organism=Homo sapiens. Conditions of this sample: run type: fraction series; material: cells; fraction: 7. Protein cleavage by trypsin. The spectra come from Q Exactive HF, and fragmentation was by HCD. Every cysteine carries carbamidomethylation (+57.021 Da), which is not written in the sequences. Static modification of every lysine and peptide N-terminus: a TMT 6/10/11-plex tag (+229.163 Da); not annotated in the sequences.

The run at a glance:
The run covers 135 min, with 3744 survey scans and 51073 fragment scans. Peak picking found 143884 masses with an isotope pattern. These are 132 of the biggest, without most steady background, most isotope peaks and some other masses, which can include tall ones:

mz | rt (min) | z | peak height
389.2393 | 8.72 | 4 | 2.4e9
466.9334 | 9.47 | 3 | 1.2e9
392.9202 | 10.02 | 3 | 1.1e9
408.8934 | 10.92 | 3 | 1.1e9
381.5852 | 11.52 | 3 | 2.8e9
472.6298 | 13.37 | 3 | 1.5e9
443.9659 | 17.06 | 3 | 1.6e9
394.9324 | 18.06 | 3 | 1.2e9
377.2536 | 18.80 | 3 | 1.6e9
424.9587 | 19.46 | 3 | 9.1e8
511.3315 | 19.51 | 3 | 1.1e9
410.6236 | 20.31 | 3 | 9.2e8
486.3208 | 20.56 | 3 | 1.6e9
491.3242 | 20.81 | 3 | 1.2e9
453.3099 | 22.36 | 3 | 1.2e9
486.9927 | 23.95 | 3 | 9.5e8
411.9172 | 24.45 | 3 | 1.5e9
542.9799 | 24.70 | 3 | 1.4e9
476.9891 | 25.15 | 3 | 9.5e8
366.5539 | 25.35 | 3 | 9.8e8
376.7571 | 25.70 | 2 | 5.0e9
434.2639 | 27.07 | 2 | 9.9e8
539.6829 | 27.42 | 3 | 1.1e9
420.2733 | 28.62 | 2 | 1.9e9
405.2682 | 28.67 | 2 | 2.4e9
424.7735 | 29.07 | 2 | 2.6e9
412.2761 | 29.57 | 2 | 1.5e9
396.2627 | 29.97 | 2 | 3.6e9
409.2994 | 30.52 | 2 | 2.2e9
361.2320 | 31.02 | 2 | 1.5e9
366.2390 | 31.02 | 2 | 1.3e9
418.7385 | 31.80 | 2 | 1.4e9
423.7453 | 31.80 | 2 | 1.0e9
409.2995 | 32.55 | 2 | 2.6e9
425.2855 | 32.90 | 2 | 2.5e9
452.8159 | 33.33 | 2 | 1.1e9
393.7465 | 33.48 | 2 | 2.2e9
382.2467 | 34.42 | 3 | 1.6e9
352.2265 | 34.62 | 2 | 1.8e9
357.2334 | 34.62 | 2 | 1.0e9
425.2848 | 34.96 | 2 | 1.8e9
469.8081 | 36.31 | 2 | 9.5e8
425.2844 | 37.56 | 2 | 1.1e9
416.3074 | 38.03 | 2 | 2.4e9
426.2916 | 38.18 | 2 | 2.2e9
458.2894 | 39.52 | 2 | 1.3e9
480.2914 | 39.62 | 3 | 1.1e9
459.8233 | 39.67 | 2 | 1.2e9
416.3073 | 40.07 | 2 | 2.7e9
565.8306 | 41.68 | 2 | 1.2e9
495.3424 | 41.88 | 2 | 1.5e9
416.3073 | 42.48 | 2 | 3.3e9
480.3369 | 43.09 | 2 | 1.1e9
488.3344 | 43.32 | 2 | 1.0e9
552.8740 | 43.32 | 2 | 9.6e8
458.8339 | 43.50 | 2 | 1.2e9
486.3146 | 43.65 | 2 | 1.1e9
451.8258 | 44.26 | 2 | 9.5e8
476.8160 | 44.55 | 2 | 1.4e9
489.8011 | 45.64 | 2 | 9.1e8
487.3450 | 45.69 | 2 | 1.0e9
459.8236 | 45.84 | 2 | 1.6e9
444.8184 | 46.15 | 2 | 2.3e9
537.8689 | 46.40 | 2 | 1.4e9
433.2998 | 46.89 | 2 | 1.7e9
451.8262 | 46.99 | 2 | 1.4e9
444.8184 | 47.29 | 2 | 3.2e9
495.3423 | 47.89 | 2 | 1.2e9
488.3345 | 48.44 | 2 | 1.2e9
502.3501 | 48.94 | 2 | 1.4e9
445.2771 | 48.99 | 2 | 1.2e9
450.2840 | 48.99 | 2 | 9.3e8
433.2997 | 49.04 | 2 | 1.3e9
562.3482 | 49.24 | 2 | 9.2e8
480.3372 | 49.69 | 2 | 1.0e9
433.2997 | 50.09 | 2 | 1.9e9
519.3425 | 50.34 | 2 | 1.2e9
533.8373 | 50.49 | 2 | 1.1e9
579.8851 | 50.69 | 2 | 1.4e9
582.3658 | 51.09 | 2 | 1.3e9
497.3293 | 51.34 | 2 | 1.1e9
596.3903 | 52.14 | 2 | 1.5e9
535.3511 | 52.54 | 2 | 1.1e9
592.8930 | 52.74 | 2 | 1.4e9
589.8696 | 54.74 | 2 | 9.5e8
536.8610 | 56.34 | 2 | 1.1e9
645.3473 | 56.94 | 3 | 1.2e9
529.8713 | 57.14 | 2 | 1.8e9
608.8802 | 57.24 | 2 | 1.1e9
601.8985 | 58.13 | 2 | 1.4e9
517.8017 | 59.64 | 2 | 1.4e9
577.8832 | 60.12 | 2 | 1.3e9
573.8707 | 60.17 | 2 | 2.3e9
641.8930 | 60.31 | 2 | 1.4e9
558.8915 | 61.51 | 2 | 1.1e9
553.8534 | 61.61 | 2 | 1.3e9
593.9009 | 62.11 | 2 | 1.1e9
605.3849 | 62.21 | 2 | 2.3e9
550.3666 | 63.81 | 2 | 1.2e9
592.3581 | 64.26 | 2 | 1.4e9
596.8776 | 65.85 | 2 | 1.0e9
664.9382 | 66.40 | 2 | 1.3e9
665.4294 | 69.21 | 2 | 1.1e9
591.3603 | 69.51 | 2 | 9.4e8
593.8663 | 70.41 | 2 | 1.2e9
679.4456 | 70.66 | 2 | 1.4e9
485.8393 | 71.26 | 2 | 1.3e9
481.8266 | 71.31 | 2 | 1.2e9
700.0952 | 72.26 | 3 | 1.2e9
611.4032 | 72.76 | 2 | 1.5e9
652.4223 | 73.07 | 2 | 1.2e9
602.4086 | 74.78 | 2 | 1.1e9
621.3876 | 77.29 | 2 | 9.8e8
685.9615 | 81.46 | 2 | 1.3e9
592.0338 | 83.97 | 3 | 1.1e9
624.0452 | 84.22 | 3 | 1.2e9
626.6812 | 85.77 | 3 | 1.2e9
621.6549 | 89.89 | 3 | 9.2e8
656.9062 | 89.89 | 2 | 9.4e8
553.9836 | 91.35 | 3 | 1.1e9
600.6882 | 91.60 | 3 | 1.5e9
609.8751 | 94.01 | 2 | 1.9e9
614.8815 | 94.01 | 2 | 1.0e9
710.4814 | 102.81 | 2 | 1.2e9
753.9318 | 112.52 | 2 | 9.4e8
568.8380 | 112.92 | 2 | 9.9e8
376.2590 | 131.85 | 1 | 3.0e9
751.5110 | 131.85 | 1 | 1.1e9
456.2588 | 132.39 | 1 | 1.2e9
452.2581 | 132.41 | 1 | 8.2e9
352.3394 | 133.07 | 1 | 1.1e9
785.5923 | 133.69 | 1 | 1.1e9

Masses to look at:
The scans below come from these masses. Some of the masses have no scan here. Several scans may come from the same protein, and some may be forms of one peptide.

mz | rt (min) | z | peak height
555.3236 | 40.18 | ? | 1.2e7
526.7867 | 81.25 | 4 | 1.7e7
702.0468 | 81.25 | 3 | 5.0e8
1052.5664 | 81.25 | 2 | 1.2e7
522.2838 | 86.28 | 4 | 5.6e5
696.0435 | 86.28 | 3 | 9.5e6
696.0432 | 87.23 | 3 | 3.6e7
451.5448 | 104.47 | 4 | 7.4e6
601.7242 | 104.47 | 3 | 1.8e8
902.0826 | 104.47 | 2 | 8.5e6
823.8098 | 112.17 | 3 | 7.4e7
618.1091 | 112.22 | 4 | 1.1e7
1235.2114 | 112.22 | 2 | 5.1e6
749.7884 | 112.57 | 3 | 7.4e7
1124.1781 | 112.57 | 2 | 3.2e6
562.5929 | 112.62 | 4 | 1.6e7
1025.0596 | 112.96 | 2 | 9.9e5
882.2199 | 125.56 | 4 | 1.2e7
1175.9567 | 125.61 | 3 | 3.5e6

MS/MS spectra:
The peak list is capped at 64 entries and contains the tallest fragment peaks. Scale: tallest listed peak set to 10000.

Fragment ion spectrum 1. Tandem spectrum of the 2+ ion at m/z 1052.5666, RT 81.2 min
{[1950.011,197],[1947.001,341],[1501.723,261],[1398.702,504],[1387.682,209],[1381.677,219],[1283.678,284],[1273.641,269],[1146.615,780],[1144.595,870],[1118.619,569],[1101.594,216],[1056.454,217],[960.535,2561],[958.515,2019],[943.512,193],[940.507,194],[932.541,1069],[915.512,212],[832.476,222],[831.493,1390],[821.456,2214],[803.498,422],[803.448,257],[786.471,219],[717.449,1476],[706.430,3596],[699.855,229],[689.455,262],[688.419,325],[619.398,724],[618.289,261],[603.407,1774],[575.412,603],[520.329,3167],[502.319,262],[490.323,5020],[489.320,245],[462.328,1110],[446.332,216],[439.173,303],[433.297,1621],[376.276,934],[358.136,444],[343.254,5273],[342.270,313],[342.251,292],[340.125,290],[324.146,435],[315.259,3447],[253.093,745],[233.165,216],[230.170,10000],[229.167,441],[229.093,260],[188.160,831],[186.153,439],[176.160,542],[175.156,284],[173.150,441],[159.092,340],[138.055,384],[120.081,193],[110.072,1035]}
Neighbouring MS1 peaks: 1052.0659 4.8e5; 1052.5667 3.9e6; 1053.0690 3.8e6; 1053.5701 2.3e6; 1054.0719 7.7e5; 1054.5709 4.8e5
Ions assigned: y1 at 376.276; y2 at 433.297; y3 at 520.329; y4 at 619.398; y5 at 706.430; y6 at 821.456; y7 at 958.515; y8 at 1144.595; y9 at 1273.641; y10 at 1387.682; y11 at 1501.723; b1 at 343.254; b2 at 490.323; b3 at 603.407; b4 at 717.449; b5 at 831.493; b6 at 960.535; b7 at 1146.615; b8 at 1283.678; b9 at 1398.702; b9²⁺ at 699.855; y3-H2O at 502.319; y5-H2O at 688.419; y6-H2O at 803.448; y7-H2O at 940.507; b6-NH3 at 943.512; b9-NH3 at 1381.677; a1 at 315.259; a2 at 462.328; a3 at 575.412; a4 at 689.455; a5 at 803.498; a6 at 932.541; a7 at 1118.619; internal-NN at 229.093; internal-HD at 253.093; internal-WH at 324.146; internal-HDS at 340.125; internal-NNE at 358.136; internal-WHD at 439.173; immonium H at 110.072; immonium F at 120.081; immonium W at 159.092; whole tag at 230.170
Peptide candidates: {"IFINNEWHDSVSGK": "high"}

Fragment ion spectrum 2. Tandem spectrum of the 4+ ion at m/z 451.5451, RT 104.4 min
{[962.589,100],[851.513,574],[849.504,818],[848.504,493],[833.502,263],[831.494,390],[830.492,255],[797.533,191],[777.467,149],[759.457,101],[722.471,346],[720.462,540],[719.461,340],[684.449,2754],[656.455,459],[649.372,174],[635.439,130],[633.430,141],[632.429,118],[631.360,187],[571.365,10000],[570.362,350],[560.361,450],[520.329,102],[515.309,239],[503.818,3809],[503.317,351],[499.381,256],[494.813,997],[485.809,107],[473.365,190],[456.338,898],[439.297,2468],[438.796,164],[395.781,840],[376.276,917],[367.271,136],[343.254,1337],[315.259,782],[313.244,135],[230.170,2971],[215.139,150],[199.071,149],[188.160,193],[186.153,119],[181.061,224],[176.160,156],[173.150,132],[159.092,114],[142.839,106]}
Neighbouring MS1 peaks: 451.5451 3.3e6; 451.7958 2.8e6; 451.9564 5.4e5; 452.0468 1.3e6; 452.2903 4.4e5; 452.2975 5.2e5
Ions assigned: y1 at 376.276; y2²⁺ at 367.271; y3²⁺ at 395.781; y4²⁺ at 439.297; y5²⁺ at 503.818; y6²⁺ at 560.361; b1 at 343.254; b2 at 456.338; b3 at 571.365; b4 at 684.449; b5 at 797.533; y5-H2O²⁺ at 494.813; a1 at 315.259; a4 at 656.455; internal-ESGK at 631.360; whole tag at 230.170
Peptide candidates: {"ILDLIESGKK": "high"}

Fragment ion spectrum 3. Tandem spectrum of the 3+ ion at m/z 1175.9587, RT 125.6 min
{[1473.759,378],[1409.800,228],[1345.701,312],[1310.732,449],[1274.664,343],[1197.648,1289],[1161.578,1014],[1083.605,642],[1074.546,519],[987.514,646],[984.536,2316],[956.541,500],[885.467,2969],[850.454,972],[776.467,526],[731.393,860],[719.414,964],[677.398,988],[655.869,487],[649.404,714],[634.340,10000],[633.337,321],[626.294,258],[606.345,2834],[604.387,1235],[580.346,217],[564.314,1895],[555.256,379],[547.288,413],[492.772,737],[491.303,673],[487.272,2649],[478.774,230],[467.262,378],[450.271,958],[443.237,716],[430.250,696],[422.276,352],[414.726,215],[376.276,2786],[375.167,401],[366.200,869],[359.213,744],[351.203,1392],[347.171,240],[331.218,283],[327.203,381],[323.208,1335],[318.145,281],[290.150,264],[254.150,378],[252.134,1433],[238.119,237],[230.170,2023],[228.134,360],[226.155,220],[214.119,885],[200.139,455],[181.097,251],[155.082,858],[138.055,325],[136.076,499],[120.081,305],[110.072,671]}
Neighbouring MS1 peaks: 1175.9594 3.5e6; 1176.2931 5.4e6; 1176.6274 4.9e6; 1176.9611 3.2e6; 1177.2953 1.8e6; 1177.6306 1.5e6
Ions assigned: y1 at 376.276; y2 at 491.303; y3 at 604.387; y4 at 719.414; y5 at 850.454; y6 at 987.514; y7 at 1074.546; y8 at 1161.578; y9 at 1274.664; y10 at 1345.701; y12 at 1473.759; b1 at 359.213; b2 at 430.250; b3 at 487.272; b4 at 634.340; b5 at 731.393; b7 at 885.467; b8 at 984.536; b9 at 1083.605; b10 at 1197.648; b11 at 1310.732; b12 at 1409.800; y4-H2O²⁺ at 351.203; a1 at 331.218; a4 at 606.345; a8 at 956.541; internal-PG at 155.082; internal-NI-CO at 200.139; internal-VN at 214.119; internal-NI at 228.134; internal-PPG at 252.134; internal-PGV at 254.150; internal-PGY at 318.145; internal-VNI at 327.203; internal-PGYG at 375.167; internal-PPGVV at 450.271; internal-PGVVN at 467.262; internal-PPGVVN at 564.314; internal-PGVVNI at 580.346; immonium H at 110.072; immonium F at 120.081; immonium Y at 136.076; whole tag at 230.170
Peptide candidates: {"EAGFPPGVVNIVPGYGPTAGAAISSHMDIDK": "high"}

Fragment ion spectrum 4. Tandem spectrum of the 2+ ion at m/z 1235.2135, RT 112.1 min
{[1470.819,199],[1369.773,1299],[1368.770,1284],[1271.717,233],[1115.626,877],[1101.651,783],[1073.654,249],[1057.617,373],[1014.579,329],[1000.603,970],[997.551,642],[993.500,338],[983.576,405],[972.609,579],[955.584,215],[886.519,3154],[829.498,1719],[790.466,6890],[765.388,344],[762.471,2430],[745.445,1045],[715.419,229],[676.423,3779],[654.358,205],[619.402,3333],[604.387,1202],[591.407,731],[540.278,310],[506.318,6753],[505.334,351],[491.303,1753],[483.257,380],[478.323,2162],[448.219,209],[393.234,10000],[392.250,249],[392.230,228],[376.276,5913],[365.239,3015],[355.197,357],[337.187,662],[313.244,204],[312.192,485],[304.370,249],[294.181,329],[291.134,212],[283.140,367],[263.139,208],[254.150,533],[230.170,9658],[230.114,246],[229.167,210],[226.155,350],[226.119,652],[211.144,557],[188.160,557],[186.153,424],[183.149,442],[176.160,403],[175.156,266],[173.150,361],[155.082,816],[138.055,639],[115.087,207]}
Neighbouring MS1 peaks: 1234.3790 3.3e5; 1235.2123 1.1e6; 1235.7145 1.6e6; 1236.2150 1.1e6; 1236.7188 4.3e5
Ions assigned: y1 at 376.276; y2 at 491.303; y3 at 604.387; y5 at 829.498; y6 at 886.519; y7 at 1014.579; y8 at 1115.626; y10 at 1271.717; y11 at 1368.770; b1 at 393.234; b2 at 506.318; b3 at 619.402; b4 at 676.423; b5 at 790.466; b7 at 1000.603; b8 at 1101.651; y4-NH3 at 715.419; y7-NH3 at 997.551; b7-NH3 at 983.576; a1 at 365.239; a2 at 478.323; a3 at 591.407; a5 at 762.471; a7 at 972.609; a8 at 1073.654; internal-PG at 155.082; internal-PL-CO at 183.149; internal-PL at 211.144; internal-PQ at 226.119; internal-TQ at 230.114; internal-PGV at 254.150; internal-QGP at 283.140; internal-PLT-H2O at 294.181; internal-PLT at 312.192; internal-TPGV at 355.197; internal-PGVTQ at 483.257; internal-PGVTQG at 540.278; whole tag at 230.170; y11 iso1 at 1369.773
Peptide candidates: {"YILGNPLTPGVTQGPQIDK": "high"}

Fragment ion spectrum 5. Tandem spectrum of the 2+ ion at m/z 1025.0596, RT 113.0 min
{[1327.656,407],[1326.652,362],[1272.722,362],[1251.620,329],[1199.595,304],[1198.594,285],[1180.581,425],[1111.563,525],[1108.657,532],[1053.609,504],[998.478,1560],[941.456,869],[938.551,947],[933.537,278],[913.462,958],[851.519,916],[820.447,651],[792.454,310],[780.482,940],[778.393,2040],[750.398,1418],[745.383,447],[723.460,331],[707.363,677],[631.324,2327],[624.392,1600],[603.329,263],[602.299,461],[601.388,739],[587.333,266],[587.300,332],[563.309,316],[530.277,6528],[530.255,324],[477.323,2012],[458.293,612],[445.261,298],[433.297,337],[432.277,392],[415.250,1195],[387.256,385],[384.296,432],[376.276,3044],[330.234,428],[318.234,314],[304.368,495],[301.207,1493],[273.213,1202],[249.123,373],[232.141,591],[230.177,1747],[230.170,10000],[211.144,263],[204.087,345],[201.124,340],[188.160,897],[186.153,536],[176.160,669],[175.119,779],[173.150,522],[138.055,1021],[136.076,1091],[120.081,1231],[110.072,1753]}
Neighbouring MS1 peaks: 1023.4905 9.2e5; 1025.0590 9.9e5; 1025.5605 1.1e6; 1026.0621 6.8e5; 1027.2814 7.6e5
Ions assigned: y1 at 376.276; y2 at 477.323; y3 at 624.392; y4 at 723.460; y5 at 780.482; y6 at 851.519; y7 at 938.551; y9 at 1108.657; b1 at 301.207; b2 at 415.250; b3 at 530.277; b4 at 631.324; b5 at 778.393; b6 at 941.456; b7 at 998.478; b8 at 1111.563; b9 at 1198.594; b11 at 1326.652; b9-H2O at 1180.581; b10-H2O at 1251.620; a1 at 273.213; a2 at 387.256; a4 at 603.329; a5 at 750.398; a6 at 913.462; internal-LS at 201.124; internal-TF at 249.123; immonium F at 120.081; immonium Y at 136.076; whole tag at 230.170; b9 iso1 at 1199.595; b11 iso1 at 1327.656
Peptide candidates: {"ANN(+0.98)TFYGLSAGVFTK": "high"}

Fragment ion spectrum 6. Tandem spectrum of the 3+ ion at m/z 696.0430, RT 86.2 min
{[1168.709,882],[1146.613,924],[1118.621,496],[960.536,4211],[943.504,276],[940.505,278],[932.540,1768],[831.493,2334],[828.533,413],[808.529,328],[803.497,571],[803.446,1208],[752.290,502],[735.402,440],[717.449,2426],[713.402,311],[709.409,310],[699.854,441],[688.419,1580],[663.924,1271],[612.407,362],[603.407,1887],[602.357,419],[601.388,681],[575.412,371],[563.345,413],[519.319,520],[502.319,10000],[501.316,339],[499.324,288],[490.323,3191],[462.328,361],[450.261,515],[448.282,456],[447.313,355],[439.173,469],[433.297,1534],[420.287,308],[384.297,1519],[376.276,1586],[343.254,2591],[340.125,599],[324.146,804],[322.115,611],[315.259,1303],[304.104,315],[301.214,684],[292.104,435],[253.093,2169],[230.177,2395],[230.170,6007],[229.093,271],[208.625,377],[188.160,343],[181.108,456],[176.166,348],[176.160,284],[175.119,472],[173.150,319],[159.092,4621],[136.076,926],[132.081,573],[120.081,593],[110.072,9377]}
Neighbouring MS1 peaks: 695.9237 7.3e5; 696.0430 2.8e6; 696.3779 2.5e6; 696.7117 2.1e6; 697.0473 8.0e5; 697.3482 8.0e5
Against scan 1, the neutral mass is about 18.01 Da lighter. Shared peaks include that scan's b3, b4, b5, b6, b7, b9²⁺, y1 and y2. Moved by the same mass: scan 1's y3 to 502.319, y4 to 601.388, y5 to 688.419, y6 to 803.446, y7 to 940.505.
Ions assigned: y1 at 376.276; y2 at 433.297; y3 at 502.319; y4 at 601.388; y5 at 688.419; y6 at 803.446; y7 at 940.505; b1 at 343.254; b2 at 490.323; b3 at 603.407; b4 at 717.449; b5 at 831.493; b6 at 960.536; b7 at 1146.613; b9²⁺ at 699.854; b6-NH3 at 943.504; a1 at 315.259; a2 at 462.328; a3 at 575.412; a5 at 803.497; a6 at 932.540; a7 at 1118.621; internal-NN at 229.093; internal-HD at 253.093; internal-HDS-H2O at 322.115; internal-WH at 324.146; internal-HDS at 340.125; internal-WHD at 439.173; immonium H at 110.072; immonium F at 120.081; immonium W at 159.092; whole tag at 230.170
Peptide candidates: {"IFINNEWHDSVS(-18.01)GK": "fairly high"}

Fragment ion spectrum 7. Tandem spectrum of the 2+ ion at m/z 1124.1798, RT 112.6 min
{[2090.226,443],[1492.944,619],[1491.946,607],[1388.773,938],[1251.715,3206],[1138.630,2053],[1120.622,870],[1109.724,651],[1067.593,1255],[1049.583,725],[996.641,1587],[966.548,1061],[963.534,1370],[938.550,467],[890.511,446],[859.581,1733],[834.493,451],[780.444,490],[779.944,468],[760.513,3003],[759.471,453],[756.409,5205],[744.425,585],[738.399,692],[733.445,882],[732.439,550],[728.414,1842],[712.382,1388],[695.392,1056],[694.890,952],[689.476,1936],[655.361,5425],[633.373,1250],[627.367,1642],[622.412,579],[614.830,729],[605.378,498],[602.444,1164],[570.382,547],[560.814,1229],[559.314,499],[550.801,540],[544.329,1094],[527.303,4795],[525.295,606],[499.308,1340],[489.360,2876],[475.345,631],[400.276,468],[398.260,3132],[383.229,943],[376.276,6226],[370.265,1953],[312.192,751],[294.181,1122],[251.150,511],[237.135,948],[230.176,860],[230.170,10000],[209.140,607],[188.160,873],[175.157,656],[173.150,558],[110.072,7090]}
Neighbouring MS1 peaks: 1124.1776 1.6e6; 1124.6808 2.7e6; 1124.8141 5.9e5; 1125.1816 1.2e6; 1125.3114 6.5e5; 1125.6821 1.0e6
Ions assigned: y1 at 376.276; y2 at 489.360; y3 at 602.444; y4 at 689.476; y5 at 760.513; y6 at 859.581; y7 at 996.641; y8 at 1109.724; y12 at 1491.946; b2 at 398.260; b3 at 527.303; b4 at 655.361; b5 at 756.409; b7 at 966.548; b8 at 1067.593; b9 at 1138.630; b10 at 1251.715; b11 at 1388.773; b11²⁺ at 694.890; b12²⁺ at 744.425; b13²⁺ at 779.944; b5-H2O at 738.399; b8-H2O at 1049.583; b9-H2O at 1120.622; a2 at 370.265; a3 at 499.308; a4 at 627.367; a5 at 728.414; a7 at 938.550; internal-HV-CO at 209.140; internal-HV at 237.135; internal-LH at 251.150; internal-TPL-H2O at 294.181; internal-TPL at 312.192; internal-PLTA at 383.229; internal-PLTALH at 633.373; immonium H at 110.072; whole tag at 230.170; b11²⁺ iso1 at 695.392; b13²⁺ iso1 at 780.444; y12 iso1 at 1492.944
Peptide candidates: {"PAEQTPLTALHVASLIK": "high"}

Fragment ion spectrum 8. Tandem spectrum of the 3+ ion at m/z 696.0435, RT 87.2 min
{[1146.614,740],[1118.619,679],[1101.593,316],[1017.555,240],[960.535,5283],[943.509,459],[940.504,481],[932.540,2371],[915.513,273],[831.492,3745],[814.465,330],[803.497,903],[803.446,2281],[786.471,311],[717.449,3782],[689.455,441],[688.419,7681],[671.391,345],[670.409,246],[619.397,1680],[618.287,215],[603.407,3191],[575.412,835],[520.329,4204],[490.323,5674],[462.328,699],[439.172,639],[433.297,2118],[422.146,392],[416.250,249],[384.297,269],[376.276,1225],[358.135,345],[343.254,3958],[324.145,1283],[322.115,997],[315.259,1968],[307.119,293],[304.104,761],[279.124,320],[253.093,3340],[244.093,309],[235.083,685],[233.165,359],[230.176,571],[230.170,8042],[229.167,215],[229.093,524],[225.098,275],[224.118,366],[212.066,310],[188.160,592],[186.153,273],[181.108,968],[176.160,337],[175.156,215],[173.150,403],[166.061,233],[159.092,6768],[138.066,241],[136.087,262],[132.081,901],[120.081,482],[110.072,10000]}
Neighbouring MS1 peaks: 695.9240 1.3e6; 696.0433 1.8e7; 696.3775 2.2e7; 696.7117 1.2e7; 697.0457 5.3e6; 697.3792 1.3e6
The same precursor as scan 6. A modification may sit on another residue here, which would move the fragments between the two sites. Shared peaks include that scan's b5, b6, b7, y1, y2, y5, y6 and y7.
Ions assigned: y1 at 376.276; y2 at 433.297; y3 at 520.329; y4 at 619.397; y5 at 688.419; y6 at 803.446; y7 at 940.504; b1 at 343.254; b2 at 490.323; b3 at 603.407; b4 at 717.449; b5 at 831.492; b6 at 960.535; b7 at 1146.614; y5-H2O at 670.409; y5-NH3 at 671.391; b5-NH3 at 814.465; b6-NH3 at 943.509; a1 at 315.259; a2 at 462.328; a3 at 575.412; a4 at 689.455; a5 at 803.497; a6 at 932.540; a7 at 1118.619; internal-HD-CO at 225.098; internal-NN at 229.093; internal-NE at 244.093; internal-HD at 253.093; internal-HDS(-18.01)-H2O at 304.104; internal-HDS(-18.01) at 322.115; internal-WH at 324.145; internal-NNE at 358.135; internal-WHD at 439.172; immonium H at 110.072; immonium F at 120.081; immonium W at 159.092; whole tag at 230.170
Peptide candidates: {"IFINNEWHDS(-18.01)VSGK": "fairly high"}

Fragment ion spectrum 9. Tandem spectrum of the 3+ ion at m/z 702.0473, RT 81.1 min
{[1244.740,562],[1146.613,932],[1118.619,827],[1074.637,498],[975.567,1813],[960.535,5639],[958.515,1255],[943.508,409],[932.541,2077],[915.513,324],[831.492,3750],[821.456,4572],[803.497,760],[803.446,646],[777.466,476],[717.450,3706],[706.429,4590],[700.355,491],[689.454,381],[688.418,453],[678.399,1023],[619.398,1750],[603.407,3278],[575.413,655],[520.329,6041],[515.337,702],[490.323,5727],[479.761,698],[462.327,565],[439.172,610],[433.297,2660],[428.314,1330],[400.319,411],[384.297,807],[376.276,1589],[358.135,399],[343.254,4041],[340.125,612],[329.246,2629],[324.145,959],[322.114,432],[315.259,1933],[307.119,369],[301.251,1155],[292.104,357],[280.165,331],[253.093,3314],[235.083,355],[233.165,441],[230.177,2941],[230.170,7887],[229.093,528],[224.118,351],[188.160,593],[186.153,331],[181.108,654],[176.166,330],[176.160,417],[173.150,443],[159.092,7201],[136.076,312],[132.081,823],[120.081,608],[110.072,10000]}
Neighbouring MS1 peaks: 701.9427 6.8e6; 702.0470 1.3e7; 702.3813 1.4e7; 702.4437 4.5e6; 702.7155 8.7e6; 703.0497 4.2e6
Same neutral mass as scan 1, in a different charge state and at about the same time. The peaks in common include scan 1's b7, y1, y2, y3, y4, y5, y6 and y7.
Ions assigned: y1 at 376.276; y2 at 433.297; y3 at 520.329; y4 at 619.398; y5 at 706.429; y6 at 821.456; y7 at 958.515; y7²⁺ at 479.761; b1 at 343.254; b2 at 490.323; b3 at 603.407; b4 at 717.450; b5 at 831.492; b6 at 960.535; b7 at 1146.613; y5-H2O at 688.418; y6-H2O at 803.446; b6-NH3 at 943.508; a1 at 315.259; a2 at 462.327; a3 at 575.413; a4 at 689.454; a5 at 803.497; a6 at 932.541; a7 at 1118.619; internal-NN at 229.093; internal-HD at 253.093; internal-HDS-H2O at 322.114; internal-WH at 324.145; internal-HDS at 340.125; internal-NNE at 358.135; internal-WHD at 439.172; immonium H at 110.072; immonium F at 120.081; immonium W at 159.092; whole tag at 230.170
Peptide candidates: {"IFINNEWHDSVSGK": "high"}

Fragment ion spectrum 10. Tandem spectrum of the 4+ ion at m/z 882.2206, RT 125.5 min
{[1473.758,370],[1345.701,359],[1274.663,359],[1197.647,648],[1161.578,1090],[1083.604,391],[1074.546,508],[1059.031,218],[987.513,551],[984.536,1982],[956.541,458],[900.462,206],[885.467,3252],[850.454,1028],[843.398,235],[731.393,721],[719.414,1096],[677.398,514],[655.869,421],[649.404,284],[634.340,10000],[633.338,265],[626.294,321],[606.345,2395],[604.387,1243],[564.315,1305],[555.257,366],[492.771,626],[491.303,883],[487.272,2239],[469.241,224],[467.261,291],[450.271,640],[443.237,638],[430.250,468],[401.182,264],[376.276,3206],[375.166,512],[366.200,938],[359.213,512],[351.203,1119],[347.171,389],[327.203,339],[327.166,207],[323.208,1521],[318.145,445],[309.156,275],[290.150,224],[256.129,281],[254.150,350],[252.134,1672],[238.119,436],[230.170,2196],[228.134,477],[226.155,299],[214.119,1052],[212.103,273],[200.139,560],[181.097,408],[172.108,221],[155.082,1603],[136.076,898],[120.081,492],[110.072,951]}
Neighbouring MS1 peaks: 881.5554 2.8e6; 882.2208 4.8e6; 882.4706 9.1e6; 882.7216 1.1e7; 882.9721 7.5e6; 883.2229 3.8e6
The same neutral mass as scan 3, in a different charge state and at about the same time. Recurring here: scan 3's y4, y5, y6, y7, y8, y9, y10 and y12.
Ions assigned: y1 at 376.276; y2 at 491.303; y3 at 604.387; y4 at 719.414; y5 at 850.454; y6 at 987.513; y7 at 1074.546; y8 at 1161.578; y9 at 1274.663; y10 at 1345.701; y12 at 1473.758; y16²⁺ at 900.462; y19²⁺ at 1059.031; b1 at 359.213; b2 at 430.250; b3 at 487.272; b4 at 634.340; b5 at 731.393; b7 at 885.467; b8 at 984.536; b9 at 1083.604; b10 at 1197.647; y4-H2O²⁺ at 351.203; a4 at 606.345; a8 at 956.541; internal-PG at 155.082; internal-NI-CO at 200.139; internal-VN at 214.119; internal-NI at 228.134; internal-GPT-H2O at 238.119; internal-PPG at 252.134; internal-PGV at 254.150; internal-GPT at 256.129; internal-PGY at 318.145; internal-GPTA at 327.166; internal-VNI at 327.203; internal-PGYG at 375.166; internal-PPGVV at 450.271; internal-PGVVN at 467.261; internal-PTAGAA at 469.241; internal-PPGVVN at 564.315; immonium H at 110.072; immonium F at 120.081; immonium Y at 136.076; whole tag at 230.170
Peptide candidates: {"EAGFPPGVVNIVPGYGPTAGAAISSHMDIDK": "high"}

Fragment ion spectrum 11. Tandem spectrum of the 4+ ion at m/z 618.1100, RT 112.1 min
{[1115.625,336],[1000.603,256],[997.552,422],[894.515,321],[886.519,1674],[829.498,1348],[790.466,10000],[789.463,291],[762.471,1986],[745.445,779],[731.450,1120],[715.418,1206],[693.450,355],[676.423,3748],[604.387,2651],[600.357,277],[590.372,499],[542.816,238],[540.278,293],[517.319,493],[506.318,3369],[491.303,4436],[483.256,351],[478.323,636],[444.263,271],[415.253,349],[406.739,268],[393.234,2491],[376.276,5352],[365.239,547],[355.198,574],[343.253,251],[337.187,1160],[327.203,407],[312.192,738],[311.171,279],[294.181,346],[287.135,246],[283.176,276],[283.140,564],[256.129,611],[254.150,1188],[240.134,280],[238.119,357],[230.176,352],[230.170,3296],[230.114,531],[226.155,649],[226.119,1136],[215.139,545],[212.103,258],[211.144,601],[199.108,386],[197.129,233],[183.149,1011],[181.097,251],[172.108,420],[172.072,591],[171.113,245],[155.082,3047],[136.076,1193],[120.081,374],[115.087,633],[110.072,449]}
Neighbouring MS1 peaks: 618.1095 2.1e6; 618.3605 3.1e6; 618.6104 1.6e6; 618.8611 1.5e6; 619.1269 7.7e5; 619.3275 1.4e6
The same neutral mass as scan 4, in a different charge state and at about the same time. Shared peaks include that scan's b5, b7, y1, y2, y3, y5, y6 and y8.
Ions assigned: y1 at 376.276; y2 at 491.303; y3 at 604.387; y5 at 829.498; y5²⁺ at 415.253; y6 at 886.519; y8 at 1115.625; b1 at 393.234; b2 at 506.318; b4 at 676.423; b5 at 790.466; b7 at 1000.603; y3-NH3²⁺ at 294.181; y4-NH3 at 715.418; y5-NH3²⁺ at 406.739; y7-NH3 at 997.552; a1 at 365.239; a2 at 478.323; a5 at 762.471; internal-PG at 155.082; internal-LG at 171.113; internal-GN at 172.072; internal-TP-H2O at 181.097; internal-PL-CO at 183.149; internal-LT-H2O at 197.129; internal-TP at 199.108; internal-PL at 211.144; internal-NP at 212.103; internal-LT at 215.139; internal-PQ at 226.119; internal-TQ at 230.114; internal-TPG-H2O at 238.119; internal-PGV at 254.150; internal-TPG at 256.129; internal-QGP at 283.140; internal-TQG at 287.135; internal-PLT at 312.192; internal-TPGV at 355.198; internal-PGVTQ at 483.256; internal-PGVTQG at 540.278; immonium Y at 136.076; whole tag at 230.170
Peptide candidates: {"YILGNPLTPGVTQGPQIDK": "high"}

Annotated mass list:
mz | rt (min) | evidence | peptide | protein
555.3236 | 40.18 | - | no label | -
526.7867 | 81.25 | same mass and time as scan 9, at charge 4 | IFINNEWHDSVSGK | ALDH1A1
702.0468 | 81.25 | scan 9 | IFINNEWHDSVSGK | ALDH1A1
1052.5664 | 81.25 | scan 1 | IFINNEWHDSVSGK | ALDH1A1
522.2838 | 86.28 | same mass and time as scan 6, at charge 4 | IFINNEWHDSVS(-18.01)GK | ALDH1A1
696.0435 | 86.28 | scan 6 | IFINNEWHDSVS(-18.01)GK | ALDH1A1
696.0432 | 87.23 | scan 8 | IFINNEWHDS(-18.01)VSGK | ALDH1A1
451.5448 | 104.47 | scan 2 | ILDLIESGKK | ALDH1A1
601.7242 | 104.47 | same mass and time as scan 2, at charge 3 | ILDLIESGKK | ALDH1A1
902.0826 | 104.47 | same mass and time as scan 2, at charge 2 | ILDLIESGKK | ALDH1A1
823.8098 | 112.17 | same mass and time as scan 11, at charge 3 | YILGNPLTPGVTQGPQIDK | ALDH1A1
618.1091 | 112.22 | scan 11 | YILGNPLTPGVTQGPQIDK | ALDH1A1
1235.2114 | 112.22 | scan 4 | YILGNPLTPGVTQGPQIDK | ALDH1A1
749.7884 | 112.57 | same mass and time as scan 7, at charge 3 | PAEQTPLTALHVASLIK | ALDH1A1
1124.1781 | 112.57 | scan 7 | PAEQTPLTALHVASLIK | ALDH1A1
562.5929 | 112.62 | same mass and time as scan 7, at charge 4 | PAEQTPLTALHVASLIK | ALDH1A1
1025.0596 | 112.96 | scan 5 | ANN(+0.98)TFYGLSAGVFTK | ALDH1A1
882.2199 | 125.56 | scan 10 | EAGFPPGVVNIVPGYGPTAGAAISSHMDIDK | ALDH1A1
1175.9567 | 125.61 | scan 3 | EAGFPPGVVNIVPGYGPTAGAAISSHMDIDK | ALDH1A1

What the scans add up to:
- Scans 1, 2, 3, 4, 5, 6, 7, 8, 9, 10 and 11: 6 peptides of Aldehyde dehydrogenase 1A1 (ALDH1A1, P00352). These scans cover residues 23-36, 194-241, 330-348, 354-363 and 421-435 of its 501 residues.